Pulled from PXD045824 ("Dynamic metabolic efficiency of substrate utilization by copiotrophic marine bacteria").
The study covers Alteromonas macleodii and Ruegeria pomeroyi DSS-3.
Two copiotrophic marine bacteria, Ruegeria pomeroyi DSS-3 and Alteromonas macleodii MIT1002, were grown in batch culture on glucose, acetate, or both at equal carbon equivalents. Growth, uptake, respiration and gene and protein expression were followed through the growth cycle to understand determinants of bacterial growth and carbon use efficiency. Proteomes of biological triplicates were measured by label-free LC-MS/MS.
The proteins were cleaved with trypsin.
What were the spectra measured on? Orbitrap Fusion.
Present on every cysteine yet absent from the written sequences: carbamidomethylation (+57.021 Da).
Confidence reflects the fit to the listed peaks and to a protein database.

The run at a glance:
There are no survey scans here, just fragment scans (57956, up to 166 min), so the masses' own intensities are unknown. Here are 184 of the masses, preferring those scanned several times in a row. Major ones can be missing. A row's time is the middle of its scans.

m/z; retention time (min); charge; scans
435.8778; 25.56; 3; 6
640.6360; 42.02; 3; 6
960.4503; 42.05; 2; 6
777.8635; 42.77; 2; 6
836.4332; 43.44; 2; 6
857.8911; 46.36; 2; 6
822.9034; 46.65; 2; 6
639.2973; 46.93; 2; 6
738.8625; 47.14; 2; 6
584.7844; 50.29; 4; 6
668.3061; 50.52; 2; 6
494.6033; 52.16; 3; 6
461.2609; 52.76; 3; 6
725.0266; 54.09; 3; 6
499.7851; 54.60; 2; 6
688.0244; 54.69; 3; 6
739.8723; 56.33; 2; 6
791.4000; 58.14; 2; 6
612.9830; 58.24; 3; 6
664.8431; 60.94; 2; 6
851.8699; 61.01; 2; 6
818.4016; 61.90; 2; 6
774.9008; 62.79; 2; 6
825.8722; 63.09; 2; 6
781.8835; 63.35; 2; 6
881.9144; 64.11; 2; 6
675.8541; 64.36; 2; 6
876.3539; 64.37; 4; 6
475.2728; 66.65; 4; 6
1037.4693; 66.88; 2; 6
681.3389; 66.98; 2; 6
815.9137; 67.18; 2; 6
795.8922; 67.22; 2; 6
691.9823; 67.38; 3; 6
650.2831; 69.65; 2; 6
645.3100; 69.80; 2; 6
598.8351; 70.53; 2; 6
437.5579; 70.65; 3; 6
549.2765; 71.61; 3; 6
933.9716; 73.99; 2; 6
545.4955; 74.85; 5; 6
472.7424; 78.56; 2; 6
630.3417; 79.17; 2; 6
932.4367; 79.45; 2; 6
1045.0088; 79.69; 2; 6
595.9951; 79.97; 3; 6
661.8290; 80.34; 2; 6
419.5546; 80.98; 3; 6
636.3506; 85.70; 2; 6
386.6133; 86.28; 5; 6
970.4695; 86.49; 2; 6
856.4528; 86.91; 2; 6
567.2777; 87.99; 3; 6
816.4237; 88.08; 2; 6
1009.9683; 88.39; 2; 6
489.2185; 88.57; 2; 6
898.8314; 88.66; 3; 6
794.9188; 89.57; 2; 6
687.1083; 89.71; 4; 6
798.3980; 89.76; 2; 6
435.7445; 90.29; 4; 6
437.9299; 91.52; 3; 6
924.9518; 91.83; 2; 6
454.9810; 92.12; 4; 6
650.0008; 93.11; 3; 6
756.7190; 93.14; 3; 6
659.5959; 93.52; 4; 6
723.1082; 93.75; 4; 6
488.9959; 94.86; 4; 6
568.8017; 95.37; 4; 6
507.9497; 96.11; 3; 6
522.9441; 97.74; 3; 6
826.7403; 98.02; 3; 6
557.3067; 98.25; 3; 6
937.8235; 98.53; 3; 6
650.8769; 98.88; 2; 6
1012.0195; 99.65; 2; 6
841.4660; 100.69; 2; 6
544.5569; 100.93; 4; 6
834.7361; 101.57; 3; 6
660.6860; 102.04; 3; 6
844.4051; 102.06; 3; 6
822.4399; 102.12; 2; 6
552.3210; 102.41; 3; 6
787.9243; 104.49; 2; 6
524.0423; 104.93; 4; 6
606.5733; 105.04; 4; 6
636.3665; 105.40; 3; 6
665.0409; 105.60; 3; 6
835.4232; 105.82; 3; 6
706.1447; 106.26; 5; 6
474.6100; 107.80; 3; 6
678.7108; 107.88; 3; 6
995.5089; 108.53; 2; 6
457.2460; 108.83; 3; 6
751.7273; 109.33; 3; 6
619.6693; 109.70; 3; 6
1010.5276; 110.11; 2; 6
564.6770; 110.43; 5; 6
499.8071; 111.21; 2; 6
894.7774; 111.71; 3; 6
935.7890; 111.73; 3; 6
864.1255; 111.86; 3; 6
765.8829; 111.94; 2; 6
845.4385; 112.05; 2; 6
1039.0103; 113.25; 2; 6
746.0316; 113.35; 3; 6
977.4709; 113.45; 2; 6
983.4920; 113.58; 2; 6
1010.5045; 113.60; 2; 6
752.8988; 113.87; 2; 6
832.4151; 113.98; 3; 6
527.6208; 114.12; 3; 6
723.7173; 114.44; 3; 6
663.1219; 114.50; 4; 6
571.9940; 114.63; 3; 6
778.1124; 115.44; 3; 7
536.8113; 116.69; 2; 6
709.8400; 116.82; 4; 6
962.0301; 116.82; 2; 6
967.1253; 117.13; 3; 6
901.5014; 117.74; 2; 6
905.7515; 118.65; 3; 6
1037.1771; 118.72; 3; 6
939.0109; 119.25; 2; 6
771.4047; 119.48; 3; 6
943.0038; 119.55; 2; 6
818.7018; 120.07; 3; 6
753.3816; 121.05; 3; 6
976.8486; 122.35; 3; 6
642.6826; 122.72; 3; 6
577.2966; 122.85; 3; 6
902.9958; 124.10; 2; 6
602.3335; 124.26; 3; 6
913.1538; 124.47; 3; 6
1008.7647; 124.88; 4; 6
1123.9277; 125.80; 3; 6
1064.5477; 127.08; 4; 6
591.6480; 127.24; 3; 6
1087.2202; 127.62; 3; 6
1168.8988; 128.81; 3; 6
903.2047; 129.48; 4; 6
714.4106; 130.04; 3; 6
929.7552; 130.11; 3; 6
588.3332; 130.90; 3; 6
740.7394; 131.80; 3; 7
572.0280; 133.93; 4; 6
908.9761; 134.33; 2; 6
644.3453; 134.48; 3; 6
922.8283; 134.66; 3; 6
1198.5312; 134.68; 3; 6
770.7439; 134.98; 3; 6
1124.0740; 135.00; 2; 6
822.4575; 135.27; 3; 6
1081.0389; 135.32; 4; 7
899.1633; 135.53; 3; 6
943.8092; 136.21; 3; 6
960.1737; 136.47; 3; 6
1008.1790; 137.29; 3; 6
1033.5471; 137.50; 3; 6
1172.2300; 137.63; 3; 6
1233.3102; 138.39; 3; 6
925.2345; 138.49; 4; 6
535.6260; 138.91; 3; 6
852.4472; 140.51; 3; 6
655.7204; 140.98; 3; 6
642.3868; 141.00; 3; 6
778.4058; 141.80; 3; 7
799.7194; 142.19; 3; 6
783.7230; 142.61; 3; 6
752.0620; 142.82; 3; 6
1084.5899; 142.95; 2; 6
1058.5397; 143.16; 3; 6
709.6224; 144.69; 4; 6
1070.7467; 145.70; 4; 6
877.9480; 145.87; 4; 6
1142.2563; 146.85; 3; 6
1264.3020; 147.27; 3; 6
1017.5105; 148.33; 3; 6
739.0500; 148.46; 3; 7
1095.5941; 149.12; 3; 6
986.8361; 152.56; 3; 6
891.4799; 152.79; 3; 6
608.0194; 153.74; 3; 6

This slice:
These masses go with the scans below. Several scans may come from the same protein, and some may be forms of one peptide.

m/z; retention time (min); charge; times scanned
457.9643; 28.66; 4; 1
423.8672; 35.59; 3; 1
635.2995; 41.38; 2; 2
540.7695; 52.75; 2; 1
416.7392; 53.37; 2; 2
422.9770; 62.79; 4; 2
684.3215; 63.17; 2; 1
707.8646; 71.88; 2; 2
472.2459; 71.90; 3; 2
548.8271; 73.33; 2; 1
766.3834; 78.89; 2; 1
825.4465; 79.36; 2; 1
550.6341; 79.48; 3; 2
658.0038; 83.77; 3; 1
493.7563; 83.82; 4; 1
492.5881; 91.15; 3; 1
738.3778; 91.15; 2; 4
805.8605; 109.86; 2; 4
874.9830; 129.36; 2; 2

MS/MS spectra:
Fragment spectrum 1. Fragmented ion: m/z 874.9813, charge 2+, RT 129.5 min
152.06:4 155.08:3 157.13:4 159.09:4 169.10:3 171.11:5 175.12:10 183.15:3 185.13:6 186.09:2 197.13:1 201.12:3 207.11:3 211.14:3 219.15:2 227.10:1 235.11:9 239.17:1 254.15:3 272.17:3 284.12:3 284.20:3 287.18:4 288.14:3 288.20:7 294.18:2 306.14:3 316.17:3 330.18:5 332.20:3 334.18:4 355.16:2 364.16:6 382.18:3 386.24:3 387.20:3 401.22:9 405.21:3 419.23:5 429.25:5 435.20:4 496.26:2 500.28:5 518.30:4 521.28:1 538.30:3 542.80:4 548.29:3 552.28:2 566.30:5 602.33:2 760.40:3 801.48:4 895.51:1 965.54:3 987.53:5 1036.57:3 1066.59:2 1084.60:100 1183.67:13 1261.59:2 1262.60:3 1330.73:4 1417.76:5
Proposed peptide: LAFSFVPGEATLVELR [99%]
Peak labels:
152.06 4 none
155.08 3 internal-PG
157.13 4 a2
159.09 4 none
169.10 3 none
171.11 5 none
175.12 10 y1
183.15 3 none
185.13 6 b2
186.09 2 none
197.13 1 internal-VP
201.12 3 none
207.11 3 internal-FS-CO
211.14 3 none
219.15 2 none
227.10 1 none
235.11 9 internal-FS
239.17 1 none
254.15 3 internal-VPG
272.17 3 none
284.12 3 internal-PGE
284.20 3 none
287.18 4 none
288.14 3 internal-AFS-H2O
288.20 7 y2
294.18 2 none
306.14 3 internal-AFS
316.17 3 internal-SFV-H2O
330.18 5 none
332.20 3 b3
334.18 4 internal-SFV
355.16 2 internal-PGEA
364.16 6 internal-FSF-H2O
382.18 3 internal-FSF
386.24 3 none
387.20 3 none
401.22 9 b4-H2O
405.21 3 none
419.23 5 b4
429.25 5 none
435.20 4 none
496.26 2 none
500.28 5 none
518.30 4 none
521.28 1 none
538.30 3 a5
542.80 4 y10^2
548.29 3 b5-H2O
552.28 2 none
566.30 5 b5
602.33 2 none
760.40 3 none
801.48 4 y7
895.51 1 none
965.54 3 none
987.53 5 none
1036.57 3 none
1066.59 2 y10-H2O
1084.60 100 y10
1183.67 13 y11
1261.59 2 none
1262.60 3 none
1330.73 4 y12
1417.76 5 y13

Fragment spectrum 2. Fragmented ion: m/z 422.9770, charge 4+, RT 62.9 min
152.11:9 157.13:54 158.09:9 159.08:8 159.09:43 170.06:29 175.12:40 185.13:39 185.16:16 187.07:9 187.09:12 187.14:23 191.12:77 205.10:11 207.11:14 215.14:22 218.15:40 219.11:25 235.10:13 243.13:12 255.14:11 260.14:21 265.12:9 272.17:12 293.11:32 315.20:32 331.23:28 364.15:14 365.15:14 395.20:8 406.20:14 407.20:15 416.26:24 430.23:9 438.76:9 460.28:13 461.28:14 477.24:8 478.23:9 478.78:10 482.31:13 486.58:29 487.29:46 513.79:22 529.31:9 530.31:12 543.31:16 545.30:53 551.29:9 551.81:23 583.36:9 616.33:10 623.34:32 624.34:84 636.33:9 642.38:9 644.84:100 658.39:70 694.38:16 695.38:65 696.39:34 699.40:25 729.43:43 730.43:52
Proposed peptide: LTWGEEPHRTPLPR [99%]
Peak labels:
152.11 9 none
157.13 54 none
158.09 9 y1-NH3
159.08 8 none
159.09 43 immonium W
170.06 29 none
175.12 40 y1
185.13 39 none
185.16 16 none
187.07 9 none
187.09 12 none
187.14 23 a2
191.12 77 none
205.10 11 none
207.11 14 none
215.14 22 b2
218.15 40 none
219.11 25 none
235.10 13 none
243.13 12 none
255.14 11 y2-NH3
260.14 21 none
265.12 9 none
272.17 12 y2
293.11 32 none
315.20 32 none
331.23 28 none
364.15 14 none
365.15 14 none
395.20 8 none
406.20 14 none
407.20 15 none
416.26 24 none
430.23 9 y11^3
438.76 9 y7^2
460.28 13 none
461.28 14 none
477.24 8 none
478.23 9 none
478.78 10 y8-NH3^2
482.31 13 y4
486.58 29 none
487.29 46 y8^2
513.79 22 none
529.31 9 none
530.31 12 none
543.31 16 none
545.30 53 none
551.29 9 none
551.81 23 y9^2
583.36 9 y5
616.33 10 y10^2
623.34 32 none
624.34 84 none
636.33 9 y11-NH3^2
642.38 9 none
644.84 100 y11^2
658.39 70 none
694.38 16 none
695.38 65 none
696.39 34 none
699.40 25 none
729.43 43 none
730.43 52 none
Probable co-eluting peptide: FGVIDPAK (2+), giving 205.10 (b2) | 218.15 (y2) | 315.20 (y3) | 543.31 (y5) | 642.38 (y6) | 699.40 (y7)

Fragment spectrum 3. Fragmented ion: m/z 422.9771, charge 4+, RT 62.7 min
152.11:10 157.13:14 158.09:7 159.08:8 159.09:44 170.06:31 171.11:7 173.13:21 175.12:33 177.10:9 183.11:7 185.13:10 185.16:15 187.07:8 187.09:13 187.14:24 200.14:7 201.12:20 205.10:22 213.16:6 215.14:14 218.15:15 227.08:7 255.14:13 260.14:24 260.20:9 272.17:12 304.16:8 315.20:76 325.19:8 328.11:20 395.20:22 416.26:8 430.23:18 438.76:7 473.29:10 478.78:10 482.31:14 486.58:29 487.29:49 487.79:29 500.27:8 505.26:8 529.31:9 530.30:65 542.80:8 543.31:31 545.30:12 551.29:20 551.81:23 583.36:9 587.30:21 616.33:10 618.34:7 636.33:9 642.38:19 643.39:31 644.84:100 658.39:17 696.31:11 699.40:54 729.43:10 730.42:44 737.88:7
The same precursor as scan 2 and at about the same time. Recurring here: that scan's y4, y5, y7^2, y8^2, y9^2, y10^2, y11^2 and y11^3.
Proposed peptide: LTWGEEPHRTPLPR [99%]
Peak labels:
152.11 10 none
157.13 14 none
158.09 7 y1-NH3
159.08 8 none
159.09 44 immonium W
170.06 31 none
171.11 7 none
173.13 21 none
175.12 33 y1
177.10 9 none
183.11 7 none
185.13 10 none
185.16 15 none
187.07 8 none
187.09 13 none
187.14 24 a2
200.14 7 none
201.12 20 none
205.10 22 none
213.16 6 none
215.14 14 b2
218.15 15 none
227.08 7 none
255.14 13 y2-NH3
260.14 24 none
260.20 9 none
272.17 12 y2
304.16 8 none
315.20 76 none
325.19 8 y8^3
328.11 20 none
395.20 22 none
416.26 8 none
430.23 18 y11^3
438.76 7 y7^2
473.29 10 none
478.78 10 y8-NH3^2
482.31 14 y4
486.58 29 none
487.29 49 y8^2
487.79 29 none
500.27 8 none
505.26 8 none
529.31 9 none
530.30 65 none
542.80 8 y9-H2O^2
543.31 31 none
545.30 12 none
551.29 20 none
551.81 23 y9^2
583.36 9 y5
587.30 21 none
616.33 10 y10^2
618.34 7 none
636.33 9 y11-NH3^2
642.38 19 none
643.39 31 none
644.84 100 y11^2
658.39 17 none
696.31 11 none
699.40 54 none
729.43 10 none
730.42 44 none
737.88 7 y12^2
Probable co-eluting peptide: FGVIDPAK (2+), giving 205.10 (b2) | 218.15 (y2) | 304.16 (b3) | 315.20 (y3) | 543.31 (y5) | 642.38 (y6) | 699.40 (y7)

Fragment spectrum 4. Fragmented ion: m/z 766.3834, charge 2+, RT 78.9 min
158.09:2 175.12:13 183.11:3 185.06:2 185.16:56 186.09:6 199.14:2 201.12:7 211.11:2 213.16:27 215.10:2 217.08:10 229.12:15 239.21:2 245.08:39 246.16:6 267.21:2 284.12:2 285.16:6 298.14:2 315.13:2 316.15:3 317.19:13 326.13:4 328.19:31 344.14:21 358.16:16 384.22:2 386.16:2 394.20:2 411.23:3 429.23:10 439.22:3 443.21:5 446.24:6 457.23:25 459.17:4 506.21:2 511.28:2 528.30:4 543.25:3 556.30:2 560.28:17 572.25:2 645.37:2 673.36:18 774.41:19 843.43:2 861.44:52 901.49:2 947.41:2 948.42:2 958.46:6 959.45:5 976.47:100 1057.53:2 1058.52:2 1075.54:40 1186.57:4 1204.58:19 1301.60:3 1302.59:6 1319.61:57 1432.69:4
Proposed peptide: VLDEVDSTLNEAAR [99%]
Peak labels:
158.09 2 y1-NH3
175.12 13 y1
183.11 3 none
185.06 2 none
185.16 56 a2
186.09 6 none
199.14 2 none
201.12 7 internal-LD-CO
211.11 2 none
213.16 27 b2
215.10 2 internal-VD
217.08 10 internal-DE-CO
229.12 15 internal-LD
239.21 2 none
245.08 39 internal-DE
246.16 6 y2
267.21 2 none
284.12 2 none
285.16 6 none
298.14 2 none
315.13 2 internal-NEA
316.15 3 none
317.19 13 y3
326.13 4 internal-DEV-H2O
328.19 31 b3
344.14 21 internal-DEV
358.16 16 internal-LDE
384.22 2 none
386.16 2 none
394.20 2 none
411.23 3 none
429.23 10 a4
439.22 3 b4-H2O
443.21 5 none
446.24 6 y4
457.23 25 b4
459.17 4 internal-DEVD
506.21 2 none
511.28 2 none
528.30 4 a5
543.25 3 y5-NH3
556.30 2 b5
560.28 17 y5
572.25 2 none
645.37 2 none
673.36 18 y6
774.41 19 y7
843.43 2 y8-H2O
861.44 52 y8
901.49 2 none
947.41 2 none
948.42 2 none
958.46 6 y9-H2O
959.45 5 y9-NH3
976.47 100 y9
1057.53 2 y10-H2O
1058.52 2 y10-NH3
1075.54 40 y10
1186.57 4 y11-H2O
1204.58 19 y11
1301.60 3 y12-H2O
1302.59 6 y12-NH3
1319.61 57 y12
1432.69 4 y13

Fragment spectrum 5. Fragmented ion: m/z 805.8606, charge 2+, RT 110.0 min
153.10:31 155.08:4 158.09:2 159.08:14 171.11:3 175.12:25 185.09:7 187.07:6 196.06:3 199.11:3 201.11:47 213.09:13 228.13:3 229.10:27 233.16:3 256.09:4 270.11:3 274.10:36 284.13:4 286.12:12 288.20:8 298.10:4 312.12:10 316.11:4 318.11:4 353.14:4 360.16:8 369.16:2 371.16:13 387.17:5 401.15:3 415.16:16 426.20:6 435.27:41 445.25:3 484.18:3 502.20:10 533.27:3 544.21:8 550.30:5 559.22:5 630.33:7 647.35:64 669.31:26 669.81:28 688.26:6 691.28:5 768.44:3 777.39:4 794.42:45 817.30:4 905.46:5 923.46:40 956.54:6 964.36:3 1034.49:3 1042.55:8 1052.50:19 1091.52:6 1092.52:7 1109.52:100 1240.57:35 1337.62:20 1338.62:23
Proposed peptide: TGDPMGEEFPDFIR [99%]
Peak labels:
153.10 31 none
155.08 4 none
158.09 2 y1-NH3
159.08 14 b2
171.11 3 none
175.12 25 y1
185.09 7 internal-DP-CO
187.07 6 internal-GE
196.06 3 none
199.11 3 none
201.11 47 internal-PM-CO
213.09 13 internal-DP
228.13 3 none
229.10 27 internal-PM
233.16 3 none
256.09 4 b3-H2O
270.11 3 internal-GDP
274.10 36 b3
284.13 4 none
286.12 12 internal-PMG
288.20 8 y2
298.10 4 internal-GEE-H2O
312.12 10 none
316.11 4 internal-GEE
318.11 4 internal-MGE
353.14 4 b4-H2O
360.16 8 internal-FPD
369.16 2 none
371.16 13 b4
387.17 5 none
401.15 3 internal-GDPM
415.16 16 internal-PMGE
426.20 6 none
435.27 41 y3
445.25 3 none
484.18 3 b5-H2O
502.20 10 b5
533.27 3 y4-NH3
544.21 8 internal-PMGEE
550.30 5 y4
559.22 5 b6
630.33 7 y5-NH3
647.35 64 y5
669.31 26 y11^2
669.81 28 y11^2 13C
688.26 6 b7
691.28 5 internal-PMGEEF
768.44 3 none
777.39 4 y6-NH3
794.42 45 y6
817.30 4 b8
905.46 5 y7-H2O
923.46 40 y7
956.54 6 none
964.36 3 b9
1034.49 3 y8-H2O
1042.55 8 none
1052.50 19 y8
1091.52 6 y9-H2O
1092.52 7 y9-H2O 13C
1109.52 100 y9
1240.57 35 y10
1337.62 20 y11
1338.62 23 y11 13C

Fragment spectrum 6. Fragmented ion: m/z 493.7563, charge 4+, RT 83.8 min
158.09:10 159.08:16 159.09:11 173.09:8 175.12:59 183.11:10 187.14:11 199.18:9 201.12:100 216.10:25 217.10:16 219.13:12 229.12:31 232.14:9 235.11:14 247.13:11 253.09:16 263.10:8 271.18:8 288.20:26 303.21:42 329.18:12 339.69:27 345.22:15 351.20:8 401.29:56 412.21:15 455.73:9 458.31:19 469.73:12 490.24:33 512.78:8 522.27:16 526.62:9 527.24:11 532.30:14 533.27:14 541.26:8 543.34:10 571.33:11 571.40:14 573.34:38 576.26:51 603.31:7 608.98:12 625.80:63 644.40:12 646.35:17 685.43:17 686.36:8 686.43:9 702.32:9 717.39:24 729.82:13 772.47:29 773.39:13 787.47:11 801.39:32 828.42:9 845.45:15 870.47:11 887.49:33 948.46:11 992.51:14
Proposed peptide: FDDFRPAVHDSNGLLIR [99%]
Peak labels:
158.09 10 y1-NH3
159.08 16 none
159.09 11 none
173.09 8 none
175.12 59 y1
183.11 10 none
187.14 11 none
199.18 9 none
201.12 100 none
216.10 25 none
217.10 16 none
219.13 12 none
229.12 31 none
232.14 9 none
235.11 14 a2
247.13 11 none
253.09 16 none
263.10 8 b2
271.18 8 y2-NH3
288.20 26 y2
303.21 42 none
329.18 12 none
339.69 27 none
345.22 15 none
351.20 8 none
401.29 56 y3
412.21 15 none
455.73 9 none
458.31 19 none
469.73 12 none
490.24 33 none
512.78 8 y9^2
522.27 16 none
526.62 9 none
527.24 11 none
532.30 14 y14^3
533.27 14 none
541.26 8 none
543.34 10 none
571.33 11 none
571.40 14 y5
573.34 38 none
576.26 51 none
603.31 7 none
608.98 12 y16^3
625.80 63 none
644.40 12 none
646.35 17 none
685.43 17 y6
686.36 8 none
686.43 9 none
702.32 9 none
717.39 24 none
729.82 13 b13^2
772.47 29 y7
773.39 13 none
787.47 11 none
801.39 32 none
828.42 9 none
845.45 15 none
870.47 11 y8-NH3
887.49 33 y8
948.46 11 b8
992.51 14 none
Probable co-eluting peptide: EATLDILGR (2+), giving 232.14 (y2) | 345.22 (y3) | 458.31 (y4) | 573.34 (y5) | 787.47 (y7)

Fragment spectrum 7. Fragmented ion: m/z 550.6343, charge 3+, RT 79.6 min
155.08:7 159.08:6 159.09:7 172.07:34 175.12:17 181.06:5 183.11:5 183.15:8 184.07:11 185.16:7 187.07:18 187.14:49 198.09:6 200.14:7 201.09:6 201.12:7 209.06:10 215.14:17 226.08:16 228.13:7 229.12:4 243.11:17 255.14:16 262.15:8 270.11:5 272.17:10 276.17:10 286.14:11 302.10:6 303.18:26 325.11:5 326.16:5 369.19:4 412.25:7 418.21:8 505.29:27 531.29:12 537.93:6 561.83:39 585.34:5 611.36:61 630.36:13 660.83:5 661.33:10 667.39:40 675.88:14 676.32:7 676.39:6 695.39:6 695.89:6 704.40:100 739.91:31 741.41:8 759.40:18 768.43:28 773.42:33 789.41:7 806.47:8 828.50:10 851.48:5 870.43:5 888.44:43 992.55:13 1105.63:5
Proposed peptide: NGAGEVIWRPLANPR [99%]
Peak labels:
155.08 7 none
159.08 6 internal-GE-CO
159.09 7 immonium W
172.07 34 b2
175.12 17 y1
181.06 5 none
183.11 5 none
183.15 8 none
184.07 11 none
185.16 7 none
187.07 18 internal-GE
187.14 49 none
198.09 6 none
200.14 7 none
201.09 6 none
201.12 7 internal-EV-CO
209.06 10 none
215.14 17 none
226.08 16 b3-NH3
228.13 7 none
229.12 4 internal-EV
243.11 17 b3
255.14 16 y2-NH3
262.15 8 none
270.11 5 none
272.17 10 y2
276.17 10 none
286.14 11 internal-GEV
302.10 6 none
303.18 26 none
325.11 5 none
326.16 5 none
369.19 4 y3-NH3
412.25 7 y7^2
418.21 8 none
505.29 27 y8^2
531.29 12 none
537.93 6 none
561.83 39 y9^2
585.34 5 none
611.36 61 y10^2
630.36 13 none
660.83 5 none
661.33 10 none
667.39 40 y6
675.88 14 y11^2
676.32 7 none
676.39 6 none
695.39 6 y12-H2O^2
695.89 6 y12-H2O^2 13C
704.40 100 y12^2
739.91 31 y13^2
741.41 8 none
759.40 18 none
768.43 28 y14^2
773.42 33 none
789.41 7 none
806.47 8 y7-NH3
828.50 10 none
851.48 5 none
870.43 5 none
888.44 43 none
992.55 13 y8-NH3
1105.63 5 y9-NH3

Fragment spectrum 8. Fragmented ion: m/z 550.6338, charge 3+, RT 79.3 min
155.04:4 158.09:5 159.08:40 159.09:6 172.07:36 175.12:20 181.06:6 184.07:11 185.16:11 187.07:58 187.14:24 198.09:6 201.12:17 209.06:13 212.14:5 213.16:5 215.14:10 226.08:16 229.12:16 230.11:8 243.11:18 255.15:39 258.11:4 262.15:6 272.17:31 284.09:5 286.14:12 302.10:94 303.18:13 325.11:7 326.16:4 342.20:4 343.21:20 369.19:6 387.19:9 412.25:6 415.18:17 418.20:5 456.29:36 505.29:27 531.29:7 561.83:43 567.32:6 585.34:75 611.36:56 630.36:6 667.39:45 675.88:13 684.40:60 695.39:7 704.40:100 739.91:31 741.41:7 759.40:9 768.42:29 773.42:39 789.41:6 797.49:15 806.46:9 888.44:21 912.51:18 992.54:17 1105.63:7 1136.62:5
The same precursor as scan 7 and at about the same time. Recurring here: scan 7's y7^2, y8^2, y9^2, y10^2, y11^2, y12^2, y13^2 and y14^2.
Proposed peptide: NGAGEVIWRPLANPR [99%]
Peak labels:
155.04 4 b2-NH3
158.09 5 y1-NH3
159.08 40 none
159.09 6 immonium W
172.07 36 b2
175.12 20 y1
181.06 6 none
184.07 11 none
185.16 11 internal-VI-CO
187.07 58 none
187.14 24 none
198.09 6 none
201.12 17 internal-EV-CO
209.06 13 none
212.14 5 none
213.16 5 internal-VI
215.14 10 none
226.08 16 b3-NH3
229.12 16 internal-EV
230.11 8 none
243.11 18 b3
255.15 39 y2-NH3
258.11 4 internal-AGE
262.15 6 none
272.17 31 y2
284.09 5 none
286.14 12 internal-GEV
302.10 94 none
303.18 13 none
325.11 7 none
326.16 4 none
342.20 4 internal-EVI
343.21 20 none
369.19 6 y3-NH3
387.19 9 none
412.25 6 y7^2
415.18 17 none
418.20 5 none
456.29 36 none
505.29 27 y8^2
531.29 7 none
561.83 43 y9^2
567.32 6 none
585.34 75 none
611.36 56 y10^2
630.36 6 none
667.39 45 y6
675.88 13 y11^2
684.40 60 none
695.39 7 y12-H2O^2
704.40 100 y12^2
739.91 31 y13^2
741.41 7 none
759.40 9 none
768.42 29 y14^2
773.42 39 none
789.41 6 none
797.49 15 none
806.46 9 y7-NH3
888.44 21 none
912.51 18 none
992.54 17 y8-NH3
1105.63 7 y9-NH3
1136.62 5 none
Probable co-eluting peptide: DADLVELAPR (2+), giving 187.07 (b2) | 302.10 (b3) | 343.21 (y3) | 415.18 (b4) | 456.29 (y4) | 585.34 (y5) | 684.40 (y6) | 797.49 (y7) | 912.51 (y8)

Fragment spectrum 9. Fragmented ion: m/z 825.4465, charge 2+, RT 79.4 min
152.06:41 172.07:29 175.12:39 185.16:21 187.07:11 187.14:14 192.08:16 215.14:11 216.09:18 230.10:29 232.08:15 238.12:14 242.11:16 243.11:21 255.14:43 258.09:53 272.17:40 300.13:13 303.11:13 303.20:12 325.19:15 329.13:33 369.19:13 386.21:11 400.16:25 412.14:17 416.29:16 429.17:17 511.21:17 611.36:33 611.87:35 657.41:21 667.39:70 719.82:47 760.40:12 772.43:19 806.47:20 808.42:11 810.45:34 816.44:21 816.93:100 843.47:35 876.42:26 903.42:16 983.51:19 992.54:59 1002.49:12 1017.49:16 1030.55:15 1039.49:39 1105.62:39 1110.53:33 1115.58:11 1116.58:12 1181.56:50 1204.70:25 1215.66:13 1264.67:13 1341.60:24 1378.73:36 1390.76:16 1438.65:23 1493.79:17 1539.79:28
Same neutral mass as scan 8, in a different charge state and at about the same time. Shared peaks include scan 8's b2, b3, y1, y2, y6 and y10^2.
Proposed peptide: NGAGEVIWRPLANPR [99%]
Peak labels:
152.06 41 none
172.07 29 b2
175.12 39 y1
185.16 21 none
187.07 11 internal-GE
187.14 14 none
192.08 16 none
215.14 11 none
216.09 18 none
230.10 29 none
232.08 15 none
238.12 14 none
242.11 16 none
243.11 21 b3
255.14 43 y2-NH3
258.09 53 none
272.17 40 y2
300.13 13 b4
303.11 13 none
303.20 12 none
325.19 15 none
329.13 33 none
369.19 13 y3-NH3
386.21 11 y3
400.16 25 none
412.14 17 b5-NH3
416.29 16 none
429.17 17 b5
511.21 17 b6-NH3
611.36 33 y10^2
611.87 35 y10^2 13C
657.41 21 none
667.39 70 y6
719.82 47 none
760.40 12 none
772.43 19 none
806.47 20 y7-NH3
808.42 11 none
810.45 34 none
816.44 21 parent-H2O^2
816.93 100 parent-NH3^2
843.47 35 none
876.42 26 none
903.42 16 none
983.51 19 b9
992.54 59 y8-NH3
1002.49 12 none
1017.49 16 none
1030.55 15 none
1039.49 39 none
1105.62 39 y9-NH3
1110.53 33 none
1115.58 11 none
1116.58 12 none
1181.56 50 none
1204.70 25 y10-NH3
1215.66 13 none
1264.67 13 b12
1341.60 24 none
1378.73 36 b13
1390.76 16 y12-NH3
1438.65 23 none
1493.79 17 none
1539.79 28 none

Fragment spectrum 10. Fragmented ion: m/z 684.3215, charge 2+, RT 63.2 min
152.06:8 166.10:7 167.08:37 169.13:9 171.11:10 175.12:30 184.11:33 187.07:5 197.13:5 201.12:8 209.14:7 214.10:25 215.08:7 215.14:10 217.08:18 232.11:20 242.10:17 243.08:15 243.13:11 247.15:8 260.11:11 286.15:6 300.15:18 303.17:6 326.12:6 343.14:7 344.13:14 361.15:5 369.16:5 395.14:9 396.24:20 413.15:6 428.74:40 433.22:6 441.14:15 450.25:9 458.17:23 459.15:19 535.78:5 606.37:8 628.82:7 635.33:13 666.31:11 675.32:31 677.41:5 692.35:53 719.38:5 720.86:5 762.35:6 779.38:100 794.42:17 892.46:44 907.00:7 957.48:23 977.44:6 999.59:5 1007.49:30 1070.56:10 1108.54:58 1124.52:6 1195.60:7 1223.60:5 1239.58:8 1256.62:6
Proposed peptide: QMTDLSGGQFQR [99%]
Peak labels:
152.06 8 none
166.10 7 none
167.08 37 none
169.13 9 none
171.11 10 none
175.12 30 y1
184.11 33 none
187.07 5 none
197.13 5 none
201.12 8 internal-LS
209.14 7 none
214.10 25 none
215.08 7 none
215.14 10 none
217.08 18 internal-TD
232.11 20 a2
242.10 17 b2-H2O
243.08 15 b2-NH3
243.13 11 none
247.15 8 none
260.11 11 b2
286.15 6 y2-NH3
300.15 18 none
303.17 6 y2
326.12 6 none
343.14 7 b3-H2O
344.13 14 b3-NH3
361.15 5 b3
369.16 5 none
395.14 9 none
396.24 20 none
413.15 6 none
428.74 40 none
433.22 6 y3-NH3
441.14 15 none
450.25 9 y3
458.17 23 b4-H2O
459.15 19 b4-NH3
535.78 5 none
606.37 8 none
628.82 7 none
635.33 13 y5
666.31 11 none
675.32 31 parent-H2O^2
677.41 5 none
692.35 53 y6
719.38 5 none
720.86 5 none
762.35 6 y7-NH3
779.38 100 y7
794.42 17 none
892.46 44 y8
907.00 7 none
957.48 23 none
977.44 6 none
999.59 5 none
1007.49 30 y9
1070.56 10 none
1108.54 58 y10
1124.52 6 none
1195.60 7 none
1223.60 5 none
1239.58 8 y11
1256.62 6 none

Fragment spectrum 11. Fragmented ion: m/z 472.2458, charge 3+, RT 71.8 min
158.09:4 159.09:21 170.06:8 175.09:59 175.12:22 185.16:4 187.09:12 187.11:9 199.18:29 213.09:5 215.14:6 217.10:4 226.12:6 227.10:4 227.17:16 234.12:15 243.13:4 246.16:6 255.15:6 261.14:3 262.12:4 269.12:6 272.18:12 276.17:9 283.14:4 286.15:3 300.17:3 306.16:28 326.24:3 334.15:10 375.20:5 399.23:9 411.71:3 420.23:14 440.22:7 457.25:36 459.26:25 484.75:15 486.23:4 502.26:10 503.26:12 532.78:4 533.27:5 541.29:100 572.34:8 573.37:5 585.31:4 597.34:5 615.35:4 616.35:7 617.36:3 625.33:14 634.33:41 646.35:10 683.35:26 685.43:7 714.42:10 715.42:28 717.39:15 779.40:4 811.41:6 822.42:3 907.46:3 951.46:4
Proposed peptide: FWLERPEPGQR [99%]
Peak labels:
158.09 4 y1-NH3
159.09 21 immonium W
170.06 8 none
175.09 59 none
175.12 22 y1
185.16 4 none
187.09 12 none
187.11 9 none
199.18 29 none
213.09 5 none
215.14 6 internal-LE-CO
217.10 4 none
226.12 6 none
227.10 4 internal-PE
227.17 16 none
234.12 15 none
243.13 4 internal-LE
246.16 6 none
255.15 6 none
261.14 3 none
262.12 4 none
269.12 6 none
272.18 12 internal-WL-CO
276.17 9 none
283.14 4 internal-PGQ
286.15 3 y2-NH3
300.17 3 internal-WL
306.16 28 a2
326.24 3 none
334.15 10 b2
375.20 5 none
399.23 9 internal-LER
411.71 3 y7-NH3^2
420.23 14 y7^2
440.22 7 y4-NH3
457.25 36 y4
459.26 25 none
484.75 15 y8^2
486.23 4 none
502.26 10 none
503.26 12 none
532.78 4 y9-NH3^2
533.27 5 none
541.29 100 y9^2
572.34 8 none
573.37 5 none
585.31 4 internal-WLER
597.34 5 none
615.35 4 none
616.35 7 none
617.36 3 none
625.33 14 y10-H2O^2
634.33 41 y10^2
646.35 10 none
683.35 26 y6
685.43 7 none
714.42 10 none
715.42 28 none
717.39 15 none
779.40 4 none
811.41 6 none
822.42 3 y7-NH3
907.46 3 none
951.46 4 y8-NH3

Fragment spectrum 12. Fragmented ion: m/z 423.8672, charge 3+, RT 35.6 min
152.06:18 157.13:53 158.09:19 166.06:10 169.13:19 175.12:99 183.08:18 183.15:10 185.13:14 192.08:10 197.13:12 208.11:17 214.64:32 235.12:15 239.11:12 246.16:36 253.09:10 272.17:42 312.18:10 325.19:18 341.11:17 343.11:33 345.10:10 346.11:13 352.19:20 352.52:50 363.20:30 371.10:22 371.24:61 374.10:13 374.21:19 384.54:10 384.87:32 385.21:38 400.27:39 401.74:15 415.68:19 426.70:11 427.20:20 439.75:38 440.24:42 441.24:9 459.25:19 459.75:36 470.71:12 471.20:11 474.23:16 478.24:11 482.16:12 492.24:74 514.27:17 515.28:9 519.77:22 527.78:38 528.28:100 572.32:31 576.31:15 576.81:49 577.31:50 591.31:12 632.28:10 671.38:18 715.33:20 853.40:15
Proposed peptide: TAMGDKTFGEGR [60%]; alternatively something unlisted [40%]
Peak labels:
152.06 18 none
157.13 53 none
158.09 19 y1-NH3
166.06 10 none
169.13 19 none
175.12 99 y1
183.08 18 none
183.15 10 none
185.13 14 none
192.08 10 none
197.13 12 none
208.11 17 none
214.64 32 none
235.12 15 none
239.11 12 none
246.16 36 none
253.09 10 none
272.17 42 none
312.18 10 none
325.19 18 none
341.11 17 none
343.11 33 none
345.10 10 none
346.11 13 none
352.19 20 none
352.52 50 none
363.20 30 none
371.10 22 none
371.24 61 none
374.10 13 none
374.21 19 none
384.54 10 none
384.87 32 none
385.21 38 none
400.27 39 none
401.74 15 none
415.68 19 none
426.70 11 b8^2
427.20 20 none
439.75 38 none
440.24 42 none
441.24 9 none
459.25 19 none
459.75 36 none
470.71 12 none
471.20 11 none
474.23 16 none
478.24 11 none
482.16 12 none
492.24 74 none
514.27 17 none
515.28 9 none
519.77 22 none
527.78 38 none
528.28 100 none
572.32 31 none
576.31 15 none
576.81 49 none
577.31 50 none
591.31 12 none
632.28 10 none
671.38 18 none
715.33 20 none
853.40 15 none

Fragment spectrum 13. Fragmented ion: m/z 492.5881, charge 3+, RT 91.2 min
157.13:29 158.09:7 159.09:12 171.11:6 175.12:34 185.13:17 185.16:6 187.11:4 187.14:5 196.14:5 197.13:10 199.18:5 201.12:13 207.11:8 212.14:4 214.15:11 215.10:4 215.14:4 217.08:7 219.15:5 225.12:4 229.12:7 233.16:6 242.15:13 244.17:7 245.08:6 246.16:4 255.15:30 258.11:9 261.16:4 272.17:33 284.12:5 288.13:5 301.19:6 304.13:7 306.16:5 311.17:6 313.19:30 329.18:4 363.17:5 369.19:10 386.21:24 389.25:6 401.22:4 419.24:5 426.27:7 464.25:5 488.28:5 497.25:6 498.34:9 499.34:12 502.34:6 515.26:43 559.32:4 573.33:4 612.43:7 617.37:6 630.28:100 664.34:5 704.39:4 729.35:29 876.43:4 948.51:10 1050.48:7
Proposed peptide: ALQISSFVDENPR [99%]
Peak labels:
157.13 29 a2
158.09 7 y1-NH3
159.09 12 none
171.11 6 none
175.12 34 y1
185.13 17 b2
185.16 6 none
187.11 4 internal-VD-CO
187.14 5 none
196.14 5 none
197.13 10 none
199.18 5 none
201.12 13 internal-IS
207.11 8 none
212.14 4 none
214.15 11 internal-LQ-CO
215.10 4 internal-VD
215.14 4 none
217.08 7 internal-DE-CO
219.15 5 none
225.12 4 none
229.12 7 none
233.16 6 none
242.15 13 internal-LQ
244.17 7 none
245.08 6 internal-DE
246.16 4 none
255.15 30 y2-NH3
258.11 9 none
261.16 4 none
272.17 33 y2
284.12 5 none
288.13 5 none
301.19 6 none
304.13 7 none
306.16 5 none
311.17 6 internal-QIS-H2O
313.19 30 b3
329.18 4 internal-QIS
363.17 5 none
369.19 10 y3-NH3
386.21 24 y3
389.25 6 none
401.22 4 none
419.24 5 none
426.27 7 b4
464.25 5 none
488.28 5 none
497.25 6 y4-H2O
498.34 9 none
499.34 12 none
502.34 6 none
515.26 43 y4
559.32 4 none
573.33 4 none
612.43 7 none
617.37 6 none
630.28 100 y5
664.34 5 none
704.39 4 none
729.35 29 y6
876.43 4 y7
948.51 10 none
1050.48 7 y9

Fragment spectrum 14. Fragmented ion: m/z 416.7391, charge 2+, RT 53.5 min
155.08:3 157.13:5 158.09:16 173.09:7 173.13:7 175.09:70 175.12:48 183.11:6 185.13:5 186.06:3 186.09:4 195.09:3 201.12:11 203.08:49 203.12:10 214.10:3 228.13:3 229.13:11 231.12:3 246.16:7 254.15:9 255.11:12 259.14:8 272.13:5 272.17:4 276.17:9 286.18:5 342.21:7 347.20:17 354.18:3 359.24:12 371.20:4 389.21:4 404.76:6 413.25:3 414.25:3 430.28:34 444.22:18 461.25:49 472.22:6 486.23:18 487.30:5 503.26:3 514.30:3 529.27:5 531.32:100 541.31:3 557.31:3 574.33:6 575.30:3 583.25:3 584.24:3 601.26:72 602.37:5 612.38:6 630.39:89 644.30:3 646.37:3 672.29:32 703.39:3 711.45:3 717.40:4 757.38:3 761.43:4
Proposed peptide: AMVTALAR [99%]
Peak labels:
155.08 3 internal-TA-H2O
157.13 5 internal-AL-CO
158.09 16 y1-NH3
173.09 7 internal-TA
173.13 7 internal-VT-CO
175.09 70 a2
175.12 48 y1
183.11 6 internal-VT-H2O
185.13 5 internal-AL
186.06 3 none
186.09 4 none
195.09 3 none
201.12 11 internal-VT
203.08 49 b2
203.12 10 internal-MV-CO
214.10 3 none
228.13 3 none
229.13 11 y2-NH3
231.12 3 internal-MV
246.16 7 y2
254.15 9 none
255.11 12 none
259.14 8 none
272.13 5 none
272.17 4 none
276.17 9 none
286.18 5 internal-TAL
342.21 7 y3-NH3
347.20 17 none
354.18 3 none
359.24 12 y3
371.20 4 none
389.21 4 none
404.76 6 none
413.25 3 y4-NH3
414.25 3 none
430.28 34 y4
444.22 18 none
461.25 49 none
472.22 6 none
486.23 18 none
487.30 5 none
503.26 3 none
514.30 3 none
529.27 5 none
531.32 100 y5
541.31 3 none
557.31 3 none
574.33 6 none
575.30 3 none
583.25 3 none
584.24 3 none
601.26 72 none
602.37 5 none
612.38 6 y6-H2O
630.39 89 y6
644.30 3 none
646.37 3 none
672.29 32 none
703.39 3 none
711.45 3 none
717.40 4 none
757.38 3 none
761.43 4 y7
Probable co-eluting peptide: DRVDDALNATR (3+), giving 272.13 (b2) | 276.17 (y2) | 347.20 (y3) | 371.20 (b3) | 461.25 (y4) | 486.23 (b4) | 574.33 (y5) | 601.26 (b5) | 672.29 (b6)

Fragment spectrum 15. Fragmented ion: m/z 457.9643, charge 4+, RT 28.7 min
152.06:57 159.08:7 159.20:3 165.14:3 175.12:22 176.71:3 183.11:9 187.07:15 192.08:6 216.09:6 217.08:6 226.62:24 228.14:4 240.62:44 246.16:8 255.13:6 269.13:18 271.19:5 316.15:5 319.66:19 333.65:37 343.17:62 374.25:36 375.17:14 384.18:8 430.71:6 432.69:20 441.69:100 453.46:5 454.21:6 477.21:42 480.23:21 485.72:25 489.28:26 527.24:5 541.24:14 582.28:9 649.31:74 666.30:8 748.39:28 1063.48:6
Proposed peptide: RADHGETDAQVCDKAR [99%]
Peak labels:
152.06 57 none
159.08 7 internal-AD-CO
159.20 3 none
165.14 3 none
175.12 22 y1
176.71 3 none
183.11 9 none
187.07 15 internal-AD
192.08 6 none
216.09 6 none
217.08 6 internal-TD
226.62 24 none
228.14 4 b2
240.62 44 b4^2
246.16 8 y2
255.13 6 none
269.13 18 b5^2
271.19 5 none
316.15 5 y5-H2O^2
319.66 19 none
333.65 37 b6^2
343.17 62 b3
374.25 36 y3
375.17 14 b7-H2O^2
384.18 8 b7^2
430.71 6 none
432.69 20 b8-H2O^2
441.69 100 b8^2
453.46 5 parent-H2O^4
454.21 6 none
477.21 42 b9^2
480.23 21 b4
485.72 25 none
489.28 26 y4
527.24 5 none
541.24 14 b10^2
582.28 9 y10^2
649.31 74 y5
666.30 8 b6
748.39 28 y6
1063.48 6 none

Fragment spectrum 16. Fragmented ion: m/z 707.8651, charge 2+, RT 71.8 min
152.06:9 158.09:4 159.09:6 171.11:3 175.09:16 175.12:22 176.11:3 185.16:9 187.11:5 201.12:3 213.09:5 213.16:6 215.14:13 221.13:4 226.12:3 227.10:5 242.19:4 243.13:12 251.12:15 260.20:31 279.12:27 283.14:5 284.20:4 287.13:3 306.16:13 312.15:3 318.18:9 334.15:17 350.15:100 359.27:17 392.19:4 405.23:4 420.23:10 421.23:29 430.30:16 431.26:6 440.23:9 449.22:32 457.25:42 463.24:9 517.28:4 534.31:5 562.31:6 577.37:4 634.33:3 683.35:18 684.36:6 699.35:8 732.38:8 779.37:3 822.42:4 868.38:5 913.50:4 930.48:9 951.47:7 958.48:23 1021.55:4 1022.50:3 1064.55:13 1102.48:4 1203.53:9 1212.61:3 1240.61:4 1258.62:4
Same neutral mass as scan 11, in a different charge state and at about the same time. Recurring here: that scan's b2, y1, y4, y6, y7^2 and y10^2.
Proposed peptide: FWLERPEPGQR [99%]
Peak labels:
152.06 9 none
158.09 4 y1-NH3
159.09 6 immonium W
171.11 3 none
175.09 16 none
175.12 22 y1
176.11 3 none
185.16 9 none
187.11 5 none
201.12 3 none
213.09 5 none
213.16 6 none
215.14 13 none
221.13 4 none
226.12 3 none
227.10 5 none
242.19 4 none
243.13 12 none
251.12 15 none
260.20 31 none
279.12 27 none
283.14 5 internal-PGQ
284.20 4 none
287.13 3 none
306.16 13 a2
312.15 3 none
318.18 9 none
334.15 17 b2
350.15 100 none
359.27 17 none
392.19 4 none
405.23 4 none
420.23 10 y7^2
421.23 29 none
430.30 16 none
431.26 6 none
440.23 9 y4-NH3
449.22 32 none
457.25 42 y4
463.24 9 none
517.28 4 none
534.31 5 none
562.31 6 none
577.37 4 none
634.33 3 y10^2
683.35 18 y6
684.36 6 none
699.35 8 parent-NH3^2
732.38 8 b5
779.37 3 none
822.42 4 y7-NH3
868.38 5 none
913.50 4 none
930.48 9 a7
951.47 7 y8-NH3
958.48 23 b7
1021.55 4 none
1022.50 3 none
1064.55 13 y9-NH3
1102.48 4 none
1203.53 9 none
1212.61 3 a10
1240.61 4 b10
1258.62 4 none

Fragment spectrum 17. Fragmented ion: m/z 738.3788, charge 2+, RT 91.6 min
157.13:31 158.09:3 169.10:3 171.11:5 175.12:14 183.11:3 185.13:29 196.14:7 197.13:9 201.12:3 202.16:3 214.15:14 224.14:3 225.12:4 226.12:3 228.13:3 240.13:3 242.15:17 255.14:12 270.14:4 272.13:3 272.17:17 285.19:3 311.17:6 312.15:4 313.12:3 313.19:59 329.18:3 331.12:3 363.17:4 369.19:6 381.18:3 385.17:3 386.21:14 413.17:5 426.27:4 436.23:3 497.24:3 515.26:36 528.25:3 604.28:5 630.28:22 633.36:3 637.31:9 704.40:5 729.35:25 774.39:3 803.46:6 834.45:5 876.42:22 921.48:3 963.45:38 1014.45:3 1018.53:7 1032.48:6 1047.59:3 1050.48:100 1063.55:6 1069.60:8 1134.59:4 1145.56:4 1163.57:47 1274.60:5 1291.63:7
The same neutral mass as scan 13, at another charge and at about the same time. The peaks in common include scan 13's y1, y2, y3, y4, y5, y6, y7 and y9.
Proposed peptide: ALQISSFVDENPR [99%]
Peak labels:
157.13 31 a2
158.09 3 y1-NH3
169.10 3 none
171.11 5 none
175.12 14 y1
183.11 3 internal-IS-H2O
185.13 29 b2
196.14 7 none
197.13 9 none
201.12 3 internal-IS
202.16 3 none
214.15 14 internal-LQ-CO
224.14 3 none
225.12 4 none
226.12 3 none
228.13 3 none
240.13 3 none
242.15 17 internal-LQ
255.14 12 y2-NH3
270.14 4 none
272.13 3 none
272.17 17 y2
285.19 3 a3
311.17 6 internal-QIS-H2O
312.15 4 none
313.12 3 none
313.19 59 b3
329.18 3 internal-QIS
331.12 3 none
363.17 4 none
369.19 6 y3-NH3
381.18 3 none
385.17 3 none
386.21 14 y3
413.17 5 none
426.27 4 b4
436.23 3 none
497.24 3 y4-H2O
515.26 36 y4
528.25 3 none
604.28 5 none
630.28 22 y5
633.36 3 none
637.31 9 y11-H2O^2
704.40 5 none
729.35 25 y6
774.39 3 none
803.46 6 none
834.45 5 none
876.42 22 y7
921.48 3 none
963.45 38 y8
1014.45 3 none
1018.53 7 none
1032.48 6 y9-H2O
1047.59 3 none
1050.48 100 y9
1063.55 6 none
1069.60 8 none
1134.59 4 none
1145.56 4 y10-H2O
1163.57 47 y10
1274.60 5 y11-NH3
1291.63 7 y11

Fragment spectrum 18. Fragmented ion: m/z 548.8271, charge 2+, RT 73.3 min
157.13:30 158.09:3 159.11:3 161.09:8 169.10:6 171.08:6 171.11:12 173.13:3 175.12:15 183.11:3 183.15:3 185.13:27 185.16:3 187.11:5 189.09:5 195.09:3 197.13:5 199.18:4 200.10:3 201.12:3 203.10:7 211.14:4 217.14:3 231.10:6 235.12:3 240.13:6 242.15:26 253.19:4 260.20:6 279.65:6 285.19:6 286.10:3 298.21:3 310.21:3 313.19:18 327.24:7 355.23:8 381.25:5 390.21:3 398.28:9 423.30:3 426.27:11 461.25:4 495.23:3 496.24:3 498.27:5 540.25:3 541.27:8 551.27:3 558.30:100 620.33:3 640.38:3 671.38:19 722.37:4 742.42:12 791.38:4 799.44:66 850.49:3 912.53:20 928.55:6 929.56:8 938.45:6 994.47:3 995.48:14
Proposed peptide: ALIGALPAASGR [99%]
Peak labels:
157.13 30 a2
158.09 3 y1-NH3
159.11 3 none
161.09 8 none
169.10 6 internal-PA
171.08 6 none
171.11 12 internal-IG
173.13 3 none
175.12 15 y1
183.11 3 none
183.15 3 internal-LP-CO
185.13 27 b2
185.16 3 none
187.11 5 none
189.09 5 none
195.09 3 none
197.13 5 none
199.18 4 none
200.10 3 none
201.12 3 none
203.10 7 none
211.14 4 internal-LP
217.14 3 none
231.10 6 none
235.12 3 none
240.13 6 internal-PAA
242.15 26 internal-IGA
253.19 4 none
260.20 6 none
279.65 6 y6^2
285.19 6 none
286.10 3 none
298.21 3 b3
310.21 3 none
313.19 18 none
327.24 7 a4
355.23 8 b4
381.25 5 none
390.21 3 y4
398.28 9 a5
423.30 3 none
426.27 11 b5
461.25 4 y5
495.23 3 none
496.24 3 none
498.27 5 none
540.25 3 none
541.27 8 y6-NH3
551.27 3 none
558.30 100 y6
620.33 3 none
640.38 3 none
671.38 19 y7
722.37 4 none
742.42 12 y8
791.38 4 none
799.44 66 y9
850.49 3 none
912.53 20 y10
928.55 6 none
929.56 8 none
938.45 6 none
994.47 3 none
995.48 14 none

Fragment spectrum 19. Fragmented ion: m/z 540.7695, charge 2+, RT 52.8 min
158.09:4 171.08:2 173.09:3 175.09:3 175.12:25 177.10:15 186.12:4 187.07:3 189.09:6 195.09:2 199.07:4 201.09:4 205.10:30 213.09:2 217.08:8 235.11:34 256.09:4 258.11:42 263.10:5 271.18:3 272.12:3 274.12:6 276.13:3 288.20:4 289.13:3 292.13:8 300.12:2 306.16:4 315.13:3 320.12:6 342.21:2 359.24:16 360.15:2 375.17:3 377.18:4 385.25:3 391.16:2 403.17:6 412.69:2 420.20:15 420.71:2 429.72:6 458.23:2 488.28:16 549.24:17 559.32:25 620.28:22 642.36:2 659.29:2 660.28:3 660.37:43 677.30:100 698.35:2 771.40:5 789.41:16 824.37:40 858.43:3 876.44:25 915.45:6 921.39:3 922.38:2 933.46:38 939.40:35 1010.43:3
Proposed peptide: FGSETAEAIR [99%]
Peak labels:
158.09 4 y1-NH3
171.08 2 none
173.09 3 internal-TA
175.09 3 none
175.12 25 y1
177.10 15 a2
186.12 4 none
187.07 3 none
189.09 6 internal-SE-CO
195.09 2 none
199.07 4 internal-SE-H2O
201.09 4 internal-AE
205.10 30 b2
213.09 2 none
217.08 8 internal-SE
235.11 34 none
256.09 4 none
258.11 42 none
263.10 5 none
271.18 3 y2-NH3
272.12 3 internal-AEA
274.12 6 b3-H2O
276.13 3 none
288.20 4 y2
289.13 3 none
292.13 8 b3
300.12 2 none
306.16 4 none
315.13 3 none
320.12 6 none
342.21 2 y3-NH3
359.24 16 y3
360.15 2 none
375.17 3 none
377.18 4 none
385.25 3 none
391.16 2 none
403.17 6 none
412.69 2 none
420.20 15 none
420.71 2 none
429.72 6 y8-H2O^2
458.23 2 y9-H2O^2
488.28 16 y4
549.24 17 none
559.32 25 y5
620.28 22 none
642.36 2 y6-H2O
659.29 2 none
660.28 3 none
660.37 43 y6
677.30 100 none
698.35 2 none
771.40 5 y7-H2O
789.41 16 y7
824.37 40 none
858.43 3 y8-H2O
876.44 25 y8
915.45 6 y9-H2O
921.39 3 none
922.38 2 none
933.46 38 y9
939.40 35 none
1010.43 3 none
Probable co-eluting peptide: AADFGAENMR (2+), giving 258.11 (b3) | 306.16 (y2) | 420.20 (y3) | 549.24 (y4) | 620.28 (y5) | 677.30 (y6) | 824.37 (y7) | 939.40 (y8) | 1010.43 (y9)

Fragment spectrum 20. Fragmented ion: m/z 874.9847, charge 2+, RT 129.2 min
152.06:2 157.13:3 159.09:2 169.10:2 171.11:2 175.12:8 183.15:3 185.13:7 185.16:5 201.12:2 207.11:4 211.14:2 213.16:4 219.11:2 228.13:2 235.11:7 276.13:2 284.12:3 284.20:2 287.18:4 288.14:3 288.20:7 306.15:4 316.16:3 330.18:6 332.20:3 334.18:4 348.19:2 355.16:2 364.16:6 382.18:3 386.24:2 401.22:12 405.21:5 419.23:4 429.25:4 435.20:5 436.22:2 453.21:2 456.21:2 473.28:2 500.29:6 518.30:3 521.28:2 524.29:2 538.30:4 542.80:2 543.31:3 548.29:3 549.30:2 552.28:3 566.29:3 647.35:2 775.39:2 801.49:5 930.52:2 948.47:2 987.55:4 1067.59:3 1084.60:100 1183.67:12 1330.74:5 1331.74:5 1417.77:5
Same precursor as scan 1 and at about the same time. Shared peaks include that scan's y1, y2, y7, y10, y10^2, y11, y12 and y13.
Proposed peptide: LAFSFVPGEATLVELR [99%]
Peak labels:
152.06 2 none
157.13 3 a2
159.09 2 none
169.10 2 none
171.11 2 none
175.12 8 y1
183.15 3 none
185.13 7 b2
185.16 5 internal-LV-CO
201.12 2 none
207.11 4 internal-FS-CO
211.14 2 none
213.16 4 internal-LV
219.11 2 internal-AF
228.13 2 none
235.11 7 internal-FS
276.13 2 none
284.12 3 internal-PGE
284.20 2 none
287.18 4 none
288.14 3 internal-AFS-H2O
288.20 7 y2
306.15 4 internal-AFS
316.16 3 internal-SFV-H2O
330.18 6 none
332.20 3 b3
334.18 4 internal-SFV
348.19 2 none
355.16 2 internal-PGEA
364.16 6 internal-FSF-H2O
382.18 3 internal-FSF
386.24 2 none
401.22 12 b4-H2O
405.21 5 none
419.23 4 b4
429.25 4 none
435.20 5 none
436.22 2 none
453.21 2 internal-AFSF
456.21 2 internal-PGEAT
473.28 2 none
500.29 6 none
518.30 3 none
521.28 2 none
524.29 2 none
538.30 4 a5
542.80 2 y10^2
543.31 3 y10^2 13C
548.29 3 b5-H2O
549.30 2 none
552.28 3 none
566.29 3 b5
647.35 2 b6-H2O
775.39 2 none
801.49 5 y7
930.52 2 y8
948.47 2 none
987.55 4 y9
1067.59 3 none
1084.60 100 y10
1183.67 12 y11
1330.74 5 y12
1331.74 5 y12 13C
1417.77 5 y13

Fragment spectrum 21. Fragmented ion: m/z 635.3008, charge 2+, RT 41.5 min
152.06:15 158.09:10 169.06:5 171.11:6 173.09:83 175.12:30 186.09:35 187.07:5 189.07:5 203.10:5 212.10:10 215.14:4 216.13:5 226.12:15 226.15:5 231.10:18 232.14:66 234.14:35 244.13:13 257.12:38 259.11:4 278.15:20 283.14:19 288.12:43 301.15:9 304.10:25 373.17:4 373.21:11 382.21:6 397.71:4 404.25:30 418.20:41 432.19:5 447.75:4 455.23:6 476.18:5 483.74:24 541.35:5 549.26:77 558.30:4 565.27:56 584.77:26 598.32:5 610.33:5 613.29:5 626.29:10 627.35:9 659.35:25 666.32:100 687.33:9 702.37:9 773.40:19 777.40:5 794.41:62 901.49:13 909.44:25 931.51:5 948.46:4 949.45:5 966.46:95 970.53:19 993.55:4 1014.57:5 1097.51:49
Proposed peptide: TAMGDKTFGEGR [99%]
Peak labels:
152.06 15 none
158.09 10 y1-NH3
169.06 5 internal-GE-H2O
171.11 6 none
173.09 83 b2
175.12 30 y1
186.09 35 none
187.07 5 internal-GE
189.07 5 internal-MG
203.10 5 none
212.10 10 none
215.14 4 none
216.13 5 internal-DK-CO
226.12 15 none
226.15 5 none
231.10 18 none
232.14 66 y2
234.14 35 none
244.13 13 internal-DK
257.12 38 none
259.11 4 none
278.15 20 none
283.14 19 none
288.12 43 none
301.15 9 internal-GDK
304.10 25 internal-MGD
373.17 4 none
373.21 11 none
382.21 6 none
397.71 4 y7^2
404.25 30 none
418.20 41 y4
432.19 5 internal-MGDK
447.75 4 none
455.23 6 y8^2
476.18 5 b5
483.74 24 y9^2
541.35 5 none
549.26 77 y10^2
558.30 4 none
565.27 56 y5
584.77 26 y11^2
598.32 5 none
610.33 5 none
613.29 5 none
626.29 10 parent-H2O^2
627.35 9 none
659.35 25 none
666.32 100 y6
687.33 9 none
702.37 9 none
773.40 19 none
777.40 5 none
794.41 62 y7
901.49 13 none
909.44 25 y8
931.51 5 none
948.46 4 none
949.45 5 none
966.46 95 y9
970.53 19 none
993.55 4 none
1014.57 5 none
1097.51 49 y10

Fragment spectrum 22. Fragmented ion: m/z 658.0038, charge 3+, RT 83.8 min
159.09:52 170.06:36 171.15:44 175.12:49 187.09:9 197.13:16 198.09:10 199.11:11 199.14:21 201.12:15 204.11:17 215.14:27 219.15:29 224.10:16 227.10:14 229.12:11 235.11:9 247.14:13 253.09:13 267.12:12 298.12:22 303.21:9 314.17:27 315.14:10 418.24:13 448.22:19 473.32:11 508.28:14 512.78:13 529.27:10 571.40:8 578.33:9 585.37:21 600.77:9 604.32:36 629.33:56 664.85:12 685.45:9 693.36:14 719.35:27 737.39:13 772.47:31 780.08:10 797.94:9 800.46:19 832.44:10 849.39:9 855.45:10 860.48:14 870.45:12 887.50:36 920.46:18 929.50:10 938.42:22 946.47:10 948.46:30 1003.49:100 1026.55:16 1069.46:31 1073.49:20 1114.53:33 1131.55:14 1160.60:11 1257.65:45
Same neutral mass as scan 6, in a different charge state and at about the same time. The peaks in common include scan 6's b8, y1, y6, y7, y8 and y9^2.
Proposed peptide: FDDFRPAVHDSNGLLIR [99%]
Peak labels:
159.09 52 none
170.06 36 none
171.15 44 none
175.12 49 y1
187.09 9 none
197.13 16 none
198.09 10 none
199.11 11 none
199.14 21 none
201.12 15 none
204.11 17 none
215.14 27 none
219.15 29 none
224.10 16 none
227.10 14 none
229.12 11 none
235.11 9 a2
247.14 13 none
253.09 13 none
267.12 12 none
298.12 22 none
303.21 9 none
314.17 27 none
315.14 10 none
418.24 13 none
448.22 19 none
473.32 11 none
508.28 14 none
512.78 13 y9^2
529.27 10 none
571.40 8 none
578.33 9 none
585.37 21 none
600.77 9 b10^2
604.32 36 none
629.33 56 none
664.85 12 none
685.45 9 y6
693.36 14 none
719.35 27 none
737.39 13 none
772.47 31 y7
780.08 10 none
797.94 9 y14^2
800.46 19 none
832.44 10 none
849.39 9 b7
855.45 10 y15^2
860.48 14 none
870.45 12 none
887.50 36 y8
920.46 18 a8
929.50 10 none
938.42 22 none
946.47 10 none
948.46 30 b8
1003.49 100 none
1026.55 16 none
1069.46 31 none
1073.49 20 none
1114.53 33 none
1131.55 14 none
1160.60 11 none
1257.65 45 none

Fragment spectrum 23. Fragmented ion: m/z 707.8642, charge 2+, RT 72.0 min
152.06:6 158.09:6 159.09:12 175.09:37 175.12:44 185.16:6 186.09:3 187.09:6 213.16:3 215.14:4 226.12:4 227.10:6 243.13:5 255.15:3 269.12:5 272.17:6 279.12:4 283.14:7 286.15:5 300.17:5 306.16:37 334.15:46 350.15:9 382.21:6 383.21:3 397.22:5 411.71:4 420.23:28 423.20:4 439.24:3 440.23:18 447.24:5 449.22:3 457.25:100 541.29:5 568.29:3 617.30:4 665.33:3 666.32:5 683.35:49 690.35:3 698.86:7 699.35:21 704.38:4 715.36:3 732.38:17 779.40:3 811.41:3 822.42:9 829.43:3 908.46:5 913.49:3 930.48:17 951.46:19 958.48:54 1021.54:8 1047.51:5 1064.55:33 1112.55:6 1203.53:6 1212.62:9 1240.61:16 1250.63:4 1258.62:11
Same neutral mass as scan 11, at another charge and at about the same time. Recurring here: that scan's b2, y1, y4, y6, y7^2 and y9^2.
Proposed peptide: FWLERPEPGQR [99%]
Peak labels:
152.06 6 none
158.09 6 y1-NH3
159.09 12 immonium W
175.09 37 none
175.12 44 y1
185.16 6 none
186.09 3 internal-GQ
187.09 6 none
213.16 3 none
215.14 4 internal-LE-CO
226.12 4 none
227.10 6 internal-PE
243.13 5 internal-LE
255.15 3 none
269.12 5 none
272.17 6 none
279.12 4 none
283.14 7 internal-PGQ
286.15 5 y2-NH3
300.17 5 none
306.16 37 a2
334.15 46 b2
350.15 9 none
382.21 6 none
383.21 3 internal-ERP
397.22 5 none
411.71 4 y7-NH3^2
420.23 28 y7^2
423.20 4 none
439.24 3 y4-H2O
440.23 18 y4-NH3
447.24 5 b3
449.22 3 none
457.25 100 y4
541.29 5 y9^2
568.29 3 y5-H2O
617.30 4 none
665.33 3 y6-H2O
666.32 5 y6-NH3
683.35 49 y6
690.35 3 none
698.86 7 parent-H2O^2
699.35 21 parent-NH3^2
704.38 4 none
715.36 3 b5-NH3
732.38 17 b5
779.40 3 none
811.41 3 none
822.42 9 y7-NH3
829.43 3 b6
908.46 5 none
913.49 3 none
930.48 17 a7
951.46 19 y8-NH3
958.48 54 b7
1021.54 8 none
1047.51 5 none
1064.55 33 y9-NH3
1112.55 6 b9
1203.53 6 none
1212.62 9 a10
1240.61 16 b10
1250.63 4 y10-NH3
1258.62 11 none

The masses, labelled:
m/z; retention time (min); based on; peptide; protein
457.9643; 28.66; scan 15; RADHGETDAQVCDKAR; tpiA
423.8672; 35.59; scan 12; TAMGDKTFGEGR (uncertain); mdoG, if the peptide is right
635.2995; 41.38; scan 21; TAMGDKTFGEGR; mdoG
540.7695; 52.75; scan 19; FGSETAEAIR; tpiA
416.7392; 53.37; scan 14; AMVTALAR; mdoG
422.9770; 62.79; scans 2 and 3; LTWGEEPHRTPLPR; mdoG
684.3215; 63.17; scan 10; QMTDLSGGQFQR; znuC
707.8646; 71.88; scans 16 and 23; FWLERPEPGQR; mdoG
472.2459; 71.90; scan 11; FWLERPEPGQR; mdoG
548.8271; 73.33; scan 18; ALIGALPAASGR; znuC
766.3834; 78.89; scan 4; VLDEVDSTLNEAAR; biotin--[biotin carboxyl-carrier protein] ligase (Q5LPT7)
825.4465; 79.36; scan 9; NGAGEVIWRPLANPR; mdoG
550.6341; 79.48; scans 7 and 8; NGAGEVIWRPLANPR; mdoG
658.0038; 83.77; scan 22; FDDFRPAVHDSNGLLIR; mdoG
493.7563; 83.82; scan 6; FDDFRPAVHDSNGLLIR; mdoG
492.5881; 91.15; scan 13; ALQISSFVDENPR; mdoG
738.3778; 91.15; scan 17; ALQISSFVDENPR; mdoG
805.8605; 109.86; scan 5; TGDPMGEEFPDFIR; mdoG
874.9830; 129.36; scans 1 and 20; LAFSFVPGEATLVELR; mdoG

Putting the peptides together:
- Scans 1, 2, 3, 5, 6, 7, 8, 9, 11, 13, 14, 16, 17, 20, 21, 22 and 23: 9 peptides of Periplasmic glucan biosynthesis protein MdoG (mdoG, Q5LPF9). These scans cover residues 33-40, 183-207, 270-314, 391-404, 408-419 and 464-479 of its 499 residues. Scan 12 may belong here too.
- Scans 10 and 18: 2 peptides of Zinc import ATP-binding protein ZnuC (znuC, Q5LUR8). These scans cover residues 50-61 and 118-129 of its 256 residues.
- Scans 15 and 19: 2 peptides of Triosephosphate isomerase (tpiA, Q5LQ75). These scans cover residues 97-112 and 194-203 of its 251 residues.